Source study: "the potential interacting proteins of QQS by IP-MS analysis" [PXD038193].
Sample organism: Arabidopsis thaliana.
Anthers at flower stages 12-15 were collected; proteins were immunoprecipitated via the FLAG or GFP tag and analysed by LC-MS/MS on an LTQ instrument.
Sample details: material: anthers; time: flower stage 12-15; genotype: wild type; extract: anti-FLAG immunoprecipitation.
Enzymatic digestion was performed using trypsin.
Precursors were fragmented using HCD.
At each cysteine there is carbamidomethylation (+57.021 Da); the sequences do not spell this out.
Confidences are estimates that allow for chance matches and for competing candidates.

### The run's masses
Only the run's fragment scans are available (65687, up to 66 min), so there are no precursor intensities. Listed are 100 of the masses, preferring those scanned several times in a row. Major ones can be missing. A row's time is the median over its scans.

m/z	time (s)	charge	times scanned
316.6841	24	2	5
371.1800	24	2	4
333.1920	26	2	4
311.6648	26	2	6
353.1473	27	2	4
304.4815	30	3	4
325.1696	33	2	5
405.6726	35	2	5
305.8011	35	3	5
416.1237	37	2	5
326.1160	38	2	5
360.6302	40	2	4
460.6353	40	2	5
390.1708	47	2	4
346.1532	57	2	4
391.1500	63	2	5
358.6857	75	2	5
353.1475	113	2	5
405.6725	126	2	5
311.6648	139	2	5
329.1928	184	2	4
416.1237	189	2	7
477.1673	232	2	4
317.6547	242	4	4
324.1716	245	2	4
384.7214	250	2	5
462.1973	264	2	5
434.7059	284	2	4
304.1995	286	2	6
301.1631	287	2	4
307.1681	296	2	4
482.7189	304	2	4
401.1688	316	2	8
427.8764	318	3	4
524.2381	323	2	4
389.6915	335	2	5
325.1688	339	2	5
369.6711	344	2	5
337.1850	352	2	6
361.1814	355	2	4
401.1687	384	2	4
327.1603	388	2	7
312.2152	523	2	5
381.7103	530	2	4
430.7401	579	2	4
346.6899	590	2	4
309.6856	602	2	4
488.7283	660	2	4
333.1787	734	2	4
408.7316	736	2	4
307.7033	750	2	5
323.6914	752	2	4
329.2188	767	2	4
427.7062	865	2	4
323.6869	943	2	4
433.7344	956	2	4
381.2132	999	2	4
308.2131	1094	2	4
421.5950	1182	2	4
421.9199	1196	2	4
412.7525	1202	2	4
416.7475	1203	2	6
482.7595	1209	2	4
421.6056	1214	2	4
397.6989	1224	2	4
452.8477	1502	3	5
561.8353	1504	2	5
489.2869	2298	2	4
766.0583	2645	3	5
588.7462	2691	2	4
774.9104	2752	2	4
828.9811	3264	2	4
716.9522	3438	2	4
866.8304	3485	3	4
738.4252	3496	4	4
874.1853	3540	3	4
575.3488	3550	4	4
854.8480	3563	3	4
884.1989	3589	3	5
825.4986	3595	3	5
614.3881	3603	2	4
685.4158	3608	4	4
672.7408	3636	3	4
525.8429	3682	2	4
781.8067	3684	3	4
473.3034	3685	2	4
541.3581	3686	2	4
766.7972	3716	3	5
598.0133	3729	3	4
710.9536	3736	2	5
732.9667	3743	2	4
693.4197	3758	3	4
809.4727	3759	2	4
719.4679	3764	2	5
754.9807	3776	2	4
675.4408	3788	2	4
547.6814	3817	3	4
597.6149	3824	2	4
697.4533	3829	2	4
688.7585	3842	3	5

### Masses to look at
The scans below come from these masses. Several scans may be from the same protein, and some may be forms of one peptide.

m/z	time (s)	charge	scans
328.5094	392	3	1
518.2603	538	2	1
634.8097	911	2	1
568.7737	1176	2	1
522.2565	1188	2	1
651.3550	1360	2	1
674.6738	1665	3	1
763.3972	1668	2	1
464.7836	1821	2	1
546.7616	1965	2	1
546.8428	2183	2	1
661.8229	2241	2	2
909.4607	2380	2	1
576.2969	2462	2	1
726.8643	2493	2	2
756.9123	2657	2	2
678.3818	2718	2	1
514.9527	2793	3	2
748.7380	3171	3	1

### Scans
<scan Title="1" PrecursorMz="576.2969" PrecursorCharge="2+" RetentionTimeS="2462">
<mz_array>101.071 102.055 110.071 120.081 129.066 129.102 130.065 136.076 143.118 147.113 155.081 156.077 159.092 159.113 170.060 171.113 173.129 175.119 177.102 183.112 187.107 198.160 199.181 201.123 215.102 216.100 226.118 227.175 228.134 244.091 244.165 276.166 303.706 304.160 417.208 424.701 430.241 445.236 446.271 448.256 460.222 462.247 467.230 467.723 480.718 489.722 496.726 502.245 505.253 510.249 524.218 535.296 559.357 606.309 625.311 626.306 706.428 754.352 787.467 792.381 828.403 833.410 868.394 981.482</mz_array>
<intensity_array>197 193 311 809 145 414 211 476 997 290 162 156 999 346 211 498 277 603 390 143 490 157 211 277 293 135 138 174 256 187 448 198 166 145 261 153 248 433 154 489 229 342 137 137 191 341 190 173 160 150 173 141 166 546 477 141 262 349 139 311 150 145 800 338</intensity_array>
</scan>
Peptide: GLLNEYWTR (0.99)
Fragment ions: 102.055 immonium E, 136.076 immonium Y, 143.118 a2, 159.092 immonium W, 171.113 b2, 175.119 y1, 276.166 y2, 462.247 y3, 625.311 y4, 754.352 y5, 868.394 y6, 981.482 y7

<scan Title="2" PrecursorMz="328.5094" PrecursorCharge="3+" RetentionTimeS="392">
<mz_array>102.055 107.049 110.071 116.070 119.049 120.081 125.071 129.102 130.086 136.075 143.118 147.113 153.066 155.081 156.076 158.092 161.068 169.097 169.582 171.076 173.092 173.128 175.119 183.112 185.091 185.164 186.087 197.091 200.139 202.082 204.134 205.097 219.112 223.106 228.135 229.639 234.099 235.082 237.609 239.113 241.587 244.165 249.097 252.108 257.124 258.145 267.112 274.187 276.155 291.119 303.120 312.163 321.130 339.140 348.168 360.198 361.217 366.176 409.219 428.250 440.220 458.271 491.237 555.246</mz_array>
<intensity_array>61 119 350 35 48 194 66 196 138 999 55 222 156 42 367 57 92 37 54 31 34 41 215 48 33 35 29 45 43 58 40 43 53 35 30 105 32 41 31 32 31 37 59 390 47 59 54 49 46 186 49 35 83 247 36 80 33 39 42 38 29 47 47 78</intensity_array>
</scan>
Peptide: VEHVVESGK (0.50)
Fragment ions: 102.055 immonium E, 110.071 immonium H, 129.102 y1-H2O, 130.086 y1-NH3, 147.113 y1, 204.134 y2, 348.168 b3-H2O, 366.176 b3

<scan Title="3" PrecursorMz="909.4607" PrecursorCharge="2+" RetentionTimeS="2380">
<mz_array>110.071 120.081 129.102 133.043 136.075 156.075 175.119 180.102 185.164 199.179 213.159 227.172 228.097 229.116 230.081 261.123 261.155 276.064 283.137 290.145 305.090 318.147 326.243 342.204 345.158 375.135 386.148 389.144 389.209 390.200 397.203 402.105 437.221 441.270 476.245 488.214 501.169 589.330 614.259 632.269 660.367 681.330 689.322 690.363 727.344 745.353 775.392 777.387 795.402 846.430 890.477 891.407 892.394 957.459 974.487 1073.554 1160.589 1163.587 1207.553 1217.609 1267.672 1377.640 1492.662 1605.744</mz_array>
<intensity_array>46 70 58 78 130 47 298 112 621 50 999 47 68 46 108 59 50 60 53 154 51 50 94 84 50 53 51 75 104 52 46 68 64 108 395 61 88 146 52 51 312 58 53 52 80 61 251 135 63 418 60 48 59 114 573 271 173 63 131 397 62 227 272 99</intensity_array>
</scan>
Peptide: VLLDCGSVQADALSVDR (0.99)
Fragment ions: 133.043 immonium C(cam), 175.119 y1, 185.164 a2, 213.159 b2, 229.116 int. LD, 276.064 int. DC, 290.145 y2, 305.090 int. CGS, 326.243 b3, 342.204 int. LLD, 389.209 y3, 441.270 b4, 476.245 y4, 589.330 y5, 660.367 y6, 689.322 y13++, 727.344 b7-H2O, 745.353 b7, 775.392 y7, 846.430 y8, 957.459 y9-NH3, 974.487 y9, 1073.554 y10, 1160.589 y11, 1217.609 y12, 1377.640 y13, 1492.662 y14, 1605.744 y15

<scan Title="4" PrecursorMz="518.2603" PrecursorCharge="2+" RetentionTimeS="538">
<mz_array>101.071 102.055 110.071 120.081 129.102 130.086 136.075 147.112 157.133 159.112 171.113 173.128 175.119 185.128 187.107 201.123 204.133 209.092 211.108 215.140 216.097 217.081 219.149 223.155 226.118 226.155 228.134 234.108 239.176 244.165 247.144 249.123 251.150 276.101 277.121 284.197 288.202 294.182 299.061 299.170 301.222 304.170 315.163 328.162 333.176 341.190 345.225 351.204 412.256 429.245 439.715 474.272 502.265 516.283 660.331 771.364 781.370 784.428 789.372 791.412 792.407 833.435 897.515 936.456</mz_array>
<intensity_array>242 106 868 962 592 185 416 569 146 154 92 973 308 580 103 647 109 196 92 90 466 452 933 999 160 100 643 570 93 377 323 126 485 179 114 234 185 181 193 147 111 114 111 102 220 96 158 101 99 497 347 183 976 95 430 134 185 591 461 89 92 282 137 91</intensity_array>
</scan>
Peptide: VFEGSSPGAGK (0.99)
Fragment ions: 102.055 immonium E, 120.081 immonium F, 129.102 y1-H2O, 130.086 y1-NH3, 147.112 y1, 187.107 y2-NH3, 204.133 y2, 219.149 a2, 226.118 int. PGA, 247.144 b2, 315.163 y4-NH3, 429.245 y5, 516.283 y6, 660.331 y8, 771.364 y9-H2O, 789.372 y9

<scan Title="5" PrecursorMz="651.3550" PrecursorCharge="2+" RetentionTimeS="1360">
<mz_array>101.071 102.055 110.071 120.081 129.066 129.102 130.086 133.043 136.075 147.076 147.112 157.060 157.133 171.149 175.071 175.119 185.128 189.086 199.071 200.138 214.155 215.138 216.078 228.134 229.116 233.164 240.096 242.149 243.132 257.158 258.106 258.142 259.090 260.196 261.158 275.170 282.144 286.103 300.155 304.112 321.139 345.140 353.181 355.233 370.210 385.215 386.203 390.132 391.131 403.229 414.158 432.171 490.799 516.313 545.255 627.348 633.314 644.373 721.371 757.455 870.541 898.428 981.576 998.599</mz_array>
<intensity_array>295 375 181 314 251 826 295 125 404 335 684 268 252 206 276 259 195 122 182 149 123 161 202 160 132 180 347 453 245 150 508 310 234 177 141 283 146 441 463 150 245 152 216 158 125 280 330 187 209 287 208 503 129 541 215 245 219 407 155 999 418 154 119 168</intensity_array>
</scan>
Peptide: SSEQILQIQQK (0.99)
Fragment ions: 101.071 immonium Q, 102.055 immonium E, 129.102 y1-H2O, 130.086 y1-NH3, 147.076 a2, 147.112 y1, 157.060 b2-H2O, 175.071 b2, 214.155 int. QI-CO, 240.096 int. EQ-H2O, 242.149 int. QI, 257.158 y2-H2O, 258.106 int. EQ, 258.142 y2-NH3, 275.170 y2, 286.103 b3-H2O, 304.112 b3, 345.140 int. SEQ, 355.233 int. QIL, 370.210 int. QIQ, 386.203 y3-NH3, 403.229 y3, 414.158 b4-H2O, 432.171 b4, 516.313 y4, 545.255 b5, 627.348 y5-NH3, 644.373 y5, 757.455 y6, 870.541 y7, 981.576 y8-NH3, 998.599 y8

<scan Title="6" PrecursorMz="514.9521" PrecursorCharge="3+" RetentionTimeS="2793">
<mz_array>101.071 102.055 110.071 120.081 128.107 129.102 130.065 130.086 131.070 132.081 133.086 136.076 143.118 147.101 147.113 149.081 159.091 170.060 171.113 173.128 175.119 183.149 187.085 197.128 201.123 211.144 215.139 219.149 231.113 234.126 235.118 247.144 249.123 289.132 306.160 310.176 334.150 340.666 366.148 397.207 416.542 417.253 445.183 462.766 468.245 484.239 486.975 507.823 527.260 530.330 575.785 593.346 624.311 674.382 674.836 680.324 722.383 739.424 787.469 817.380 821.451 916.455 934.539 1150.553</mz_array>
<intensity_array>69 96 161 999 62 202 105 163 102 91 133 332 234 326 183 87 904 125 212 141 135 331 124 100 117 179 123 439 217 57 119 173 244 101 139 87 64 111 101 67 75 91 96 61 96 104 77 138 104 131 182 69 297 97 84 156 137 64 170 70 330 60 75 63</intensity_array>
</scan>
Peptide: VFVWSHLTTLPSR (0.99)
Fragment ions: 110.071 immonium H, 120.081 immonium F, 159.091 immonium W, 175.119 y1, 219.149 a2, 247.144 b2, 462.766 y8++, 674.382 y6, 722.383 y12++, 787.469 y7
Apparently also in the isolation window: EFWFVTPPHVHPDASYK (4+), giving 147.113 y1, 310.176 y2, 397.207 y3, 468.245 y4, 680.324 y6, 817.380 y7, 916.455 y8

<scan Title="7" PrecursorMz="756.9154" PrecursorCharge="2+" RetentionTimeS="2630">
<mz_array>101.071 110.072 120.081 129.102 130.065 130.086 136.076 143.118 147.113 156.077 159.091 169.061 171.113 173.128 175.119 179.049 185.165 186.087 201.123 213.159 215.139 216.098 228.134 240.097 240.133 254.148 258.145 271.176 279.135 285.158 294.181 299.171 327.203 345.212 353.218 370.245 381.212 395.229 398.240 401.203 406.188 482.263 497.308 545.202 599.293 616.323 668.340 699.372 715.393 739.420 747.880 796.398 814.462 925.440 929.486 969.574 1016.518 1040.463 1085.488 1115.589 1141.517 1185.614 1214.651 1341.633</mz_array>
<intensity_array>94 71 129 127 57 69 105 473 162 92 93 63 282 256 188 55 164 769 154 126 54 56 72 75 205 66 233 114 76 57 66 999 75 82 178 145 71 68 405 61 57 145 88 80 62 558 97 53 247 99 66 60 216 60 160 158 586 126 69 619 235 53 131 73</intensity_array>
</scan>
Peptide: ANLVVSDVVPIACR (0.99)
Fragment ions: 169.061 b2-NH3, 175.119 y1, 185.165 int. LV-CO, 186.087 b2, 213.159 int. LV, 228.134 int. NL, 271.176 a3, 299.171 b3, 327.203 int. NLV, 370.245 a4, 381.212 b4-NH3, 398.240 b4, 401.203 int. VVSD, 406.188 y3, 497.308 b5, 599.293 y5-NH3, 616.323 y5, 699.372 b7, 715.393 y6, 814.462 y7, 929.486 y8, 1016.518 y9, 1115.589 y10, 1214.651 y11
Apparently also in the isolation window: GISLTDEQWSTFK (2+), giving 147.113 y1, 171.113 b2, 258.145 b3, 294.181 y2, 395.229 y3, 482.263 y4, 668.340 y5, 796.398 y6, 925.440 y7, 1040.463 y8, 1141.517 y9, 1341.633 y11

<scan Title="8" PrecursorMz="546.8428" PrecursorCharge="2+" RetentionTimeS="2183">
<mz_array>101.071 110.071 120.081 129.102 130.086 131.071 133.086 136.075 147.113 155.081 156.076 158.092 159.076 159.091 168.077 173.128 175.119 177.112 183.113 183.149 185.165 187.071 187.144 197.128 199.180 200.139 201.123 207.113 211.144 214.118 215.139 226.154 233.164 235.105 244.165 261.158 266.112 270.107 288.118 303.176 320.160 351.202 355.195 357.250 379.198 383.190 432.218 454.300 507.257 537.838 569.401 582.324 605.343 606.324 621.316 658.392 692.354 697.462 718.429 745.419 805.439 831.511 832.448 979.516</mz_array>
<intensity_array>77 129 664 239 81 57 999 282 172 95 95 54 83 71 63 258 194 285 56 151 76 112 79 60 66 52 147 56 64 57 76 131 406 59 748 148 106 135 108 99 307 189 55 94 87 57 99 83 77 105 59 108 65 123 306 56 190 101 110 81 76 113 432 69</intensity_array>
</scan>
Peptide: QGPIQVIIPK (0.99)
Fragment ions: 101.071 a1, 129.102 y1-H2O, 130.086 y1-NH3, 147.113 y1, 158.092 a2, 168.077 b2-H2O, 226.154 y2-H2O, 244.165 y2, 266.112 b3-NH3, 357.250 y3, 379.198 b4-NH3, 454.300 y8++, 507.257 b5-NH3, 537.838 precursor-H2O++, 569.401 y5, 605.343 b6-H2O, 606.324 b6-NH3, 697.462 y6, 718.429 b7-H2O, 831.511 b8-H2O

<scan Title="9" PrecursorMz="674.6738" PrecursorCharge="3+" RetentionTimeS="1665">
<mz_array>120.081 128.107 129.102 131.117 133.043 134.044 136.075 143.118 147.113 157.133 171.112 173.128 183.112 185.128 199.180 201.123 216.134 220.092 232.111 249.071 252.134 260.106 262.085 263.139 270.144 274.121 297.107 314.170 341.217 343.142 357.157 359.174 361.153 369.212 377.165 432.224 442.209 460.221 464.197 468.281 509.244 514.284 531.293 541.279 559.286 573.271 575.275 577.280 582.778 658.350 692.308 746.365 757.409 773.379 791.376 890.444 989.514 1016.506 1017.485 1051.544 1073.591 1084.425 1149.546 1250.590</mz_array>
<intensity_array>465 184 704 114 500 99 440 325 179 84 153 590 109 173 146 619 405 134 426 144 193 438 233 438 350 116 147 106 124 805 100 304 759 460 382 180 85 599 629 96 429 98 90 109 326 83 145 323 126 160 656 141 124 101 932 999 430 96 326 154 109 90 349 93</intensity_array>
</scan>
Peptide: AVTLKPCYDGGIDGGEVAAK selected as M+1 (0.60)
Fragment ions: 129.102 y1-H2O, 133.043 immonium C(cam), 134.044 immonium C(cam) iso1, 136.075 immonium Y, 143.118 a2, 147.113 y1, 171.112 b2, 201.123 y2-NH3, 573.271 b11-NH3++, 746.365 y8

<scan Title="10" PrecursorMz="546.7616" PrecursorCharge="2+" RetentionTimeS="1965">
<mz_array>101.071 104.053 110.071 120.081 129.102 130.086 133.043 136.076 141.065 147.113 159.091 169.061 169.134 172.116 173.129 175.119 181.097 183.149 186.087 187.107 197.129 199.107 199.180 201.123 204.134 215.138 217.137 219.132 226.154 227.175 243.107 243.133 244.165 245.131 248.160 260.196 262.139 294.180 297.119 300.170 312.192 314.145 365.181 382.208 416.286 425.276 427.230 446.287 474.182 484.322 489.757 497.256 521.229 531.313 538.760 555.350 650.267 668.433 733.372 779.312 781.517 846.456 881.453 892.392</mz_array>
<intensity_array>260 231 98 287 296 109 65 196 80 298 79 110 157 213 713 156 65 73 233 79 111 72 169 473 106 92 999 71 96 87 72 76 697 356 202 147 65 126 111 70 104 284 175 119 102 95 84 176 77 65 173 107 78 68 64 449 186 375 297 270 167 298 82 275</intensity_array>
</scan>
Peptide: SLLEECWR (0.99)
Fragment ions: 133.043 immonium C(cam), 159.091 immonium W, 173.129 a2, 175.119 y1, 201.123 b2, 521.229 y3, 650.267 y4, 779.312 y5, 892.392 y6

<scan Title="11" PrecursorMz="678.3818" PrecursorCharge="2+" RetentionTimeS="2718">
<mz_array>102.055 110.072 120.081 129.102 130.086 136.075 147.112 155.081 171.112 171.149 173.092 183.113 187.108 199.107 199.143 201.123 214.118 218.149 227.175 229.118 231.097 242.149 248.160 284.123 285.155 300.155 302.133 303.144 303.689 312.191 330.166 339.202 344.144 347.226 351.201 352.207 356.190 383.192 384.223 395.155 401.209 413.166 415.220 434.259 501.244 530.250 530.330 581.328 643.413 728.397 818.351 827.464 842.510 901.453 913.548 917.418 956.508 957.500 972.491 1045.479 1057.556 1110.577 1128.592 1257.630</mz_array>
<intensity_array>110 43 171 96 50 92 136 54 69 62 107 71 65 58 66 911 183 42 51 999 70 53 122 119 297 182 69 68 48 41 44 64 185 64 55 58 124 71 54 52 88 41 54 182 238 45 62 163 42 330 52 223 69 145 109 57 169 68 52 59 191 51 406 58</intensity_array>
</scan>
Peptide: LDDVAAQIGAAIAK (0.99)
Fragment ions: 129.102 y1-H2O, 130.086 y1-NH3, 147.112 y1, 201.123 a2, 218.149 y2, 229.118 b2, 242.149 int. VAA, 344.144 b3, 384.223 int. AAQI, 530.330 y6, 643.413 y7, 842.510 y9, 913.548 y10
Apparently also in the isolation window: VEATEVFFSVTK (2+), giving 248.160 y2, 300.155 b3, 347.226 y3, 434.259 y4, 581.328 y5, 728.397 y6, 827.464 y7, 956.508 y8, 1057.556 y9, 1128.592 y10, 1257.630 y11

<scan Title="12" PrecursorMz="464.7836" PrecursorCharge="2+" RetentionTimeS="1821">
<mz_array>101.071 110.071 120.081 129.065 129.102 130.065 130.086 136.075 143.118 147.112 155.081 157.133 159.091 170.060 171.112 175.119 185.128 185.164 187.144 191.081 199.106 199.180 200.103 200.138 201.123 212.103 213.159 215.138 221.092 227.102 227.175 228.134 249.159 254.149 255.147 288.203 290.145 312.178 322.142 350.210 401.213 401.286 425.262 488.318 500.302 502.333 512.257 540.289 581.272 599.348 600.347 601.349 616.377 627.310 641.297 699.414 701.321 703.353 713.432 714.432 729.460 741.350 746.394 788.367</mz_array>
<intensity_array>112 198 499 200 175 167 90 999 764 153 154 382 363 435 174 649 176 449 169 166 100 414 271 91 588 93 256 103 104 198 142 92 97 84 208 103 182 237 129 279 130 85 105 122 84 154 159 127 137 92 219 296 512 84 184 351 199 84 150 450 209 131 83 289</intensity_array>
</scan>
Peptide: AGALNTLLR (0.99)
Fragment ions: 101.071 a2, 129.065 b2, 175.119 y1, 200.103 b3, 288.203 y2, 401.286 y3, 502.333 y4, 599.348 y5-NH3, 616.377 y5, 729.460 y6

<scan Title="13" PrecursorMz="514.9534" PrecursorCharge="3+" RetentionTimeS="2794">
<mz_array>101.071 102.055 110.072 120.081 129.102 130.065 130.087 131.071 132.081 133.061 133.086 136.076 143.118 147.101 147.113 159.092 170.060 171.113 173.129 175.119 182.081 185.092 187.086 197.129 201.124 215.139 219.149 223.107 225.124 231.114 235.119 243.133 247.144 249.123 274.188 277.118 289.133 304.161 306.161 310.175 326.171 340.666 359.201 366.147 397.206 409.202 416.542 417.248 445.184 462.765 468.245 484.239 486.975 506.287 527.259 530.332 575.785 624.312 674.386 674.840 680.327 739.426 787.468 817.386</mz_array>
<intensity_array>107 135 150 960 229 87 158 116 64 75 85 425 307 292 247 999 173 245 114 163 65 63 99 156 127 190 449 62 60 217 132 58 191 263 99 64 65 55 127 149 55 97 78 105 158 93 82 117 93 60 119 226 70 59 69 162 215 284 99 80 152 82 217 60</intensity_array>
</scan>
The same precursor as scan 6 and at about the same time. The peaks in common include that scan's b2, y1, y6, y7 and y8++.
Peptide: VFVWSHLTTLPSR (0.99)
Fragment ions: 110.072 immonium H, 120.081 immonium F, 159.092 immonium W, 175.119 y1, 219.149 a2, 247.144 b2, 359.201 y3, 462.765 y8++, 506.287 y9++, 674.386 y6, 787.468 y7
Apparently also in the isolation window: EFWFVTPPHVHPDASYK (4+), giving 147.113 y1, 277.118 b2, 310.175 y2, 397.206 y3, 468.245 y4, 680.327 y6, 817.386 y7

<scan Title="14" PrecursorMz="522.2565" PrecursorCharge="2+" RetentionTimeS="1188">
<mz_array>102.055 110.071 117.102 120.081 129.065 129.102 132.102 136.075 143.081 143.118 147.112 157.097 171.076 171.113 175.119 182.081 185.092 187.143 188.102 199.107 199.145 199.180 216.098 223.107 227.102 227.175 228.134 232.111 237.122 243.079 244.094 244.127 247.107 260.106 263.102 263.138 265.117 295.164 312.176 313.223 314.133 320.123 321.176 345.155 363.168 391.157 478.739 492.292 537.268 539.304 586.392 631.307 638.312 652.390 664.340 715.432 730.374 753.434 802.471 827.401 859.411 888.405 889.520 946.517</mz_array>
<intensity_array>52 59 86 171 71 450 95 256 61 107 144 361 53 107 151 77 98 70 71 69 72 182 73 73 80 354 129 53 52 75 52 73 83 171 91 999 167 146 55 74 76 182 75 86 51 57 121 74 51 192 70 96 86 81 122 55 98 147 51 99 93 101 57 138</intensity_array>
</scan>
Peptide: SPEVYFSSK (0.99)
Fragment ions: 102.055 immonium E, 120.081 immonium F, 129.102 y1-H2O, 136.075 immonium Y, 147.112 y1, 157.097 a2, 185.092 b2, 314.133 b3, 321.176 y3, 478.739 y8++, 631.307 y5, 730.374 y6, 859.411 y7

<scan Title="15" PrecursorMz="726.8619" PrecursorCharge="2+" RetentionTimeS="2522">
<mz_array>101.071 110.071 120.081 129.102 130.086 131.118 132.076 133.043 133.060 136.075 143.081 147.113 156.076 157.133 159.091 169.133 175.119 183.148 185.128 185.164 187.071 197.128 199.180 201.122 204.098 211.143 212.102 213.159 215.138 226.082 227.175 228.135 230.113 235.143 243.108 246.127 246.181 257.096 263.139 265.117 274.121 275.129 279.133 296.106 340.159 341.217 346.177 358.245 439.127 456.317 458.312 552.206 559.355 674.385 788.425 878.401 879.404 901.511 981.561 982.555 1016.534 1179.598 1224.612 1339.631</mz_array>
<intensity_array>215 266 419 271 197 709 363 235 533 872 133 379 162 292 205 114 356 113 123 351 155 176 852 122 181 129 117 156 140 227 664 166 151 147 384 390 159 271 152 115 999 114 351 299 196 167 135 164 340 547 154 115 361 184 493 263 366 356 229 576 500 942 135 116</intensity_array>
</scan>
Peptide: ICYDLNDTGLLR (0.99)
Fragment ions: 133.043 immonium C(cam), 136.075 immonium Y, 175.119 y1, 246.127 a2, 274.121 b2, 439.127 int. CYD, 458.312 y4, 552.206 b4, 559.355 y5, 674.385 y6, 788.425 y7, 901.511 y8, 1016.534 y9, 1179.598 y10, 1339.631 y11

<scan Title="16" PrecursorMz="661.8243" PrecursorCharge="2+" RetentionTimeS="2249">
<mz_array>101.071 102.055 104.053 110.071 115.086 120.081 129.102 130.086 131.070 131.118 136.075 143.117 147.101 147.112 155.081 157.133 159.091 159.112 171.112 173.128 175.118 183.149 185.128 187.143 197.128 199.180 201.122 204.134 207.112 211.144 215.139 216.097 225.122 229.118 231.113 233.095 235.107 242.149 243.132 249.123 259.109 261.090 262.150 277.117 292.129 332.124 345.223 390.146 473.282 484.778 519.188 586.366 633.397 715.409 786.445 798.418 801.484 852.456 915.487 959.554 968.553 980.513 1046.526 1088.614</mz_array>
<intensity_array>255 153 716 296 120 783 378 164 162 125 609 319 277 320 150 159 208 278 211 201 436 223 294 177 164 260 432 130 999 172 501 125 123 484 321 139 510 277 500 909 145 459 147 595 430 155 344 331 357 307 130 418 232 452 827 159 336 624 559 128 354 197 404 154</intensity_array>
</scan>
Peptide: EFMEAEIQGIR (0.99)
Fragment ions: 101.071 immonium Q, 102.055 a1, 104.053 immonium M, 120.081 immonium F, 175.118 y1, 249.123 a2, 259.109 b2-H2O, 277.117 b2, 332.124 int. MEA, 345.223 y3, 390.146 b3-H2O, 473.282 y4, 519.188 b4-H2O, 586.366 y5, 715.409 y6, 786.445 y7, 915.487 y8, 1046.526 y9

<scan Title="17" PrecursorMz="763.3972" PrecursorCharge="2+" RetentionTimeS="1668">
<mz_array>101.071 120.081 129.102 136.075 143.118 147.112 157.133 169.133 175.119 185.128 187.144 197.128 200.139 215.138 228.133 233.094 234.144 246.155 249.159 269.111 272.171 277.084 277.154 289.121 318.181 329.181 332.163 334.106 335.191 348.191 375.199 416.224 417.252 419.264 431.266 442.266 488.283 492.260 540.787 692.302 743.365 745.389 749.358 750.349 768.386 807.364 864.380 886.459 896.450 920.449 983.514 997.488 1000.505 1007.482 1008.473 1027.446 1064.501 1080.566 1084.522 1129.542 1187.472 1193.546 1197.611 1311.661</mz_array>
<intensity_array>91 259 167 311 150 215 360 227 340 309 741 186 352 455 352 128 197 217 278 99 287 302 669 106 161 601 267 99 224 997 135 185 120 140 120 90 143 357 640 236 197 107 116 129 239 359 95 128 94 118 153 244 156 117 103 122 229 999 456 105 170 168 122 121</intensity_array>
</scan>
Peptide: TLNLSTQGYNVTSK (0.99)
Fragment ions: 101.071 immonium Q, 129.102 y1-H2O, 136.075 immonium Y, 147.112 y1, 187.144 a2, 197.128 b2-H2O, 215.138 b2, 234.144 y2, 329.181 b3, 335.191 y3, 442.266 b4, 768.386 y7, 896.450 y8, 997.488 y9, 1084.522 y10, 1197.611 y11, 1311.661 y12

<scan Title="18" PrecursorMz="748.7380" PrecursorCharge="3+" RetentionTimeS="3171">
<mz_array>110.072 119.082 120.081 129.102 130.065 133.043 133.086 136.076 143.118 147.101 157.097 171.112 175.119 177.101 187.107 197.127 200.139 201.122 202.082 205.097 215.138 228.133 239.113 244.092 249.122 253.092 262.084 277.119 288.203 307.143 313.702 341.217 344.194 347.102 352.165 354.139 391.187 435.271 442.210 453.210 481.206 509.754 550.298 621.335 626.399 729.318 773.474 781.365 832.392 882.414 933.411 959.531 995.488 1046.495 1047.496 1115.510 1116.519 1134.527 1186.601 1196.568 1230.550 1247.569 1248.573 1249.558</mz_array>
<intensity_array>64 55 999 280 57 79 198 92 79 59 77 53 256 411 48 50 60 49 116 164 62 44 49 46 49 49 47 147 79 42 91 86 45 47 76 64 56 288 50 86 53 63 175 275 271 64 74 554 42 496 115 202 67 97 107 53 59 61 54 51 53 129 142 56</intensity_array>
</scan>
Peptide: GVDSDQLKPVFVGEFPQLLR (0.90)
Fragment ions: 120.081 immonium F, 129.102 a2, 157.097 b2, 175.119 y1, 288.203 y2, 313.702 y5++, 344.194 int. PVF, 626.399 y5, 773.474 y6, 959.531 y8, 1186.601 b11
Apparently also in the isolation window: GFFEVTHDISNLTCADFLR (3+), giving 205.097 b2, 352.165 b3, 435.271 y3, 481.206 b4, 550.298 y4, 621.335 y5, 781.365 y6, 882.414 y7, 933.411 b8, 1046.495 b9, 1196.568 y10, 1247.569 b11

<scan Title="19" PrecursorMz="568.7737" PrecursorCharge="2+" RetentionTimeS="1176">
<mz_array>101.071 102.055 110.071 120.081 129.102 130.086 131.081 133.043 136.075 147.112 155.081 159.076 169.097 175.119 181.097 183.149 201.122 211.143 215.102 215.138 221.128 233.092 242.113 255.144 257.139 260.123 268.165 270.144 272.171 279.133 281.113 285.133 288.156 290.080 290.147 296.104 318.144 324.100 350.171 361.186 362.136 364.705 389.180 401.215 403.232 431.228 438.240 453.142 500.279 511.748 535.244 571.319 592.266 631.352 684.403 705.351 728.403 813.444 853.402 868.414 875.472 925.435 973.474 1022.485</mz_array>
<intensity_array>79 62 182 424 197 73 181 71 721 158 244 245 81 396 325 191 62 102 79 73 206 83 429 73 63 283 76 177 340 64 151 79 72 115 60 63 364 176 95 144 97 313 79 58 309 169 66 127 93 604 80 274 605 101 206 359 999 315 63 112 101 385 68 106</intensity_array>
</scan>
Peptide: YCEIAVEPR (0.99)
Fragment ions: 102.055 immonium E, 133.043 immonium C(cam), 136.075 immonium Y, 175.119 y1, 255.144 y2-NH3, 272.171 y2, 296.104 a2, 324.100 b2, 401.215 y3, 453.142 b3, 500.279 y4, 571.319 y5, 684.403 y6, 813.444 y7, 973.474 y8

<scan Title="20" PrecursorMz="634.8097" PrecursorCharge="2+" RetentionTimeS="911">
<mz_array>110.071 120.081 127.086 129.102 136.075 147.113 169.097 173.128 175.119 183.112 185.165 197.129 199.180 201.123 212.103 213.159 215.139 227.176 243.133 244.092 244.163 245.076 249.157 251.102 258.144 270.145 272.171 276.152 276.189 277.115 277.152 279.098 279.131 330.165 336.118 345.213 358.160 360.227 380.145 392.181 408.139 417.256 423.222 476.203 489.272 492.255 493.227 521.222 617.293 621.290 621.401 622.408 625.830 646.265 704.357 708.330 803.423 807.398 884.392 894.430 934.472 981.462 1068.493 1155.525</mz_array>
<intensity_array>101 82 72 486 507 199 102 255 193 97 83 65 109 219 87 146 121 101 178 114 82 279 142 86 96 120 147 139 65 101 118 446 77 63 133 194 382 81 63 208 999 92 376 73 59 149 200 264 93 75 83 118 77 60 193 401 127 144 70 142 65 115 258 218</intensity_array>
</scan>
Peptide: ISSSSVSEGYPR (0.99)
Fragment ions: 136.075 immonium Y, 173.128 a2, 175.119 y1, 183.112 b2-H2O, 201.123 b2, 270.145 b3-H2O, 272.171 y2, 492.255 y4, 708.330 y6, 807.398 y7, 894.430 y8, 981.462 y9, 1068.493 y10, 1155.525 y11

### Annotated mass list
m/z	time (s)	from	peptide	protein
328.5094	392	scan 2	VEHVVESGK (only a guess)	CSLG2 (or a close relative), if the peptide is right
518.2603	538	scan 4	VFEGSSPGAGK	L-arabinokinase (A0A654FI53)
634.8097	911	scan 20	ISSSSVSEGYPR	NUP133
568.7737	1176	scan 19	YCEIAVEPR	L-arabinokinase (A0A654FI53)
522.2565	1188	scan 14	SPEVYFSSK	CSLG2 (or a close relative)
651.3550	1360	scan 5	SSEQILQIQQK	L-arabinokinase (A0A654FI53)
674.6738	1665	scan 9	AVTLKPCYDGGIDGGEVAAK selected as M+1 (uncertain)	L-arabinokinase (A0A654FI53), if the peptide is right
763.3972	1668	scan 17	TLNLSTQGYNVTSK	CSLG2
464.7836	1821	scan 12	AGALNTLLR	CSLG2 (or a close relative)
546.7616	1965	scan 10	SLLEECWR	NUP133
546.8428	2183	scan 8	QGPIQVIIPK	NUP133
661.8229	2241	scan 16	EFMEAEIQGIR	NUP133
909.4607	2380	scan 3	VLLDCGSVQADALSVDR	L-arabinokinase (A0A654FI53)
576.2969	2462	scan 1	GLLNEYWTR	NUP133
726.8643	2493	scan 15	ICYDLNDTGLLR	NUP133
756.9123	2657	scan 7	ANLVVSDVVPIACR	L-arabinokinase (A0A654FI53)
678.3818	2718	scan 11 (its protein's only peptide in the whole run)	LDDVAAQIGAAIAK	Beta-D-xylosidase (A0A7G2FHC2) (rests on one peptide)
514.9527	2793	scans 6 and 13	VFVWSHLTTLPSR	NUP133
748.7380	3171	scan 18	GVDSDQLKPVFVGEFPQLLR	NUP133

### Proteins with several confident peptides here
- Scans 1, 6, 8, 10, 13, 15, 16, 18 and 20: 8 peptides of Nuclear pore complex protein NUP133 (NUP133, F4IGA5). These scans cover residues 72-91, 121-133, 280-291, 416-425, 895-903, 917-927, 961-972 and 1165-1172 of its 1285 residues.
- Scans 3, 4, 5, 7 and 19: 5 peptides of L-arabinokinase (AN1_LOCUS14623, A0A654FI53). These scans cover residues 79-95, 102-110, 126-139, 930-940 and 951-961 of its 973 residues. Scan 9 may belong here too.
- Scans 12, 14 and 17: 3 peptides of Cellulose synthase-like protein G2 (CSLG2, Q8VYR4). These scans cover residues 172-180, 272-280 and 602-615 of its 722 residues. 2 of the peptides could also come from a close relative. Scan 2 may belong here too.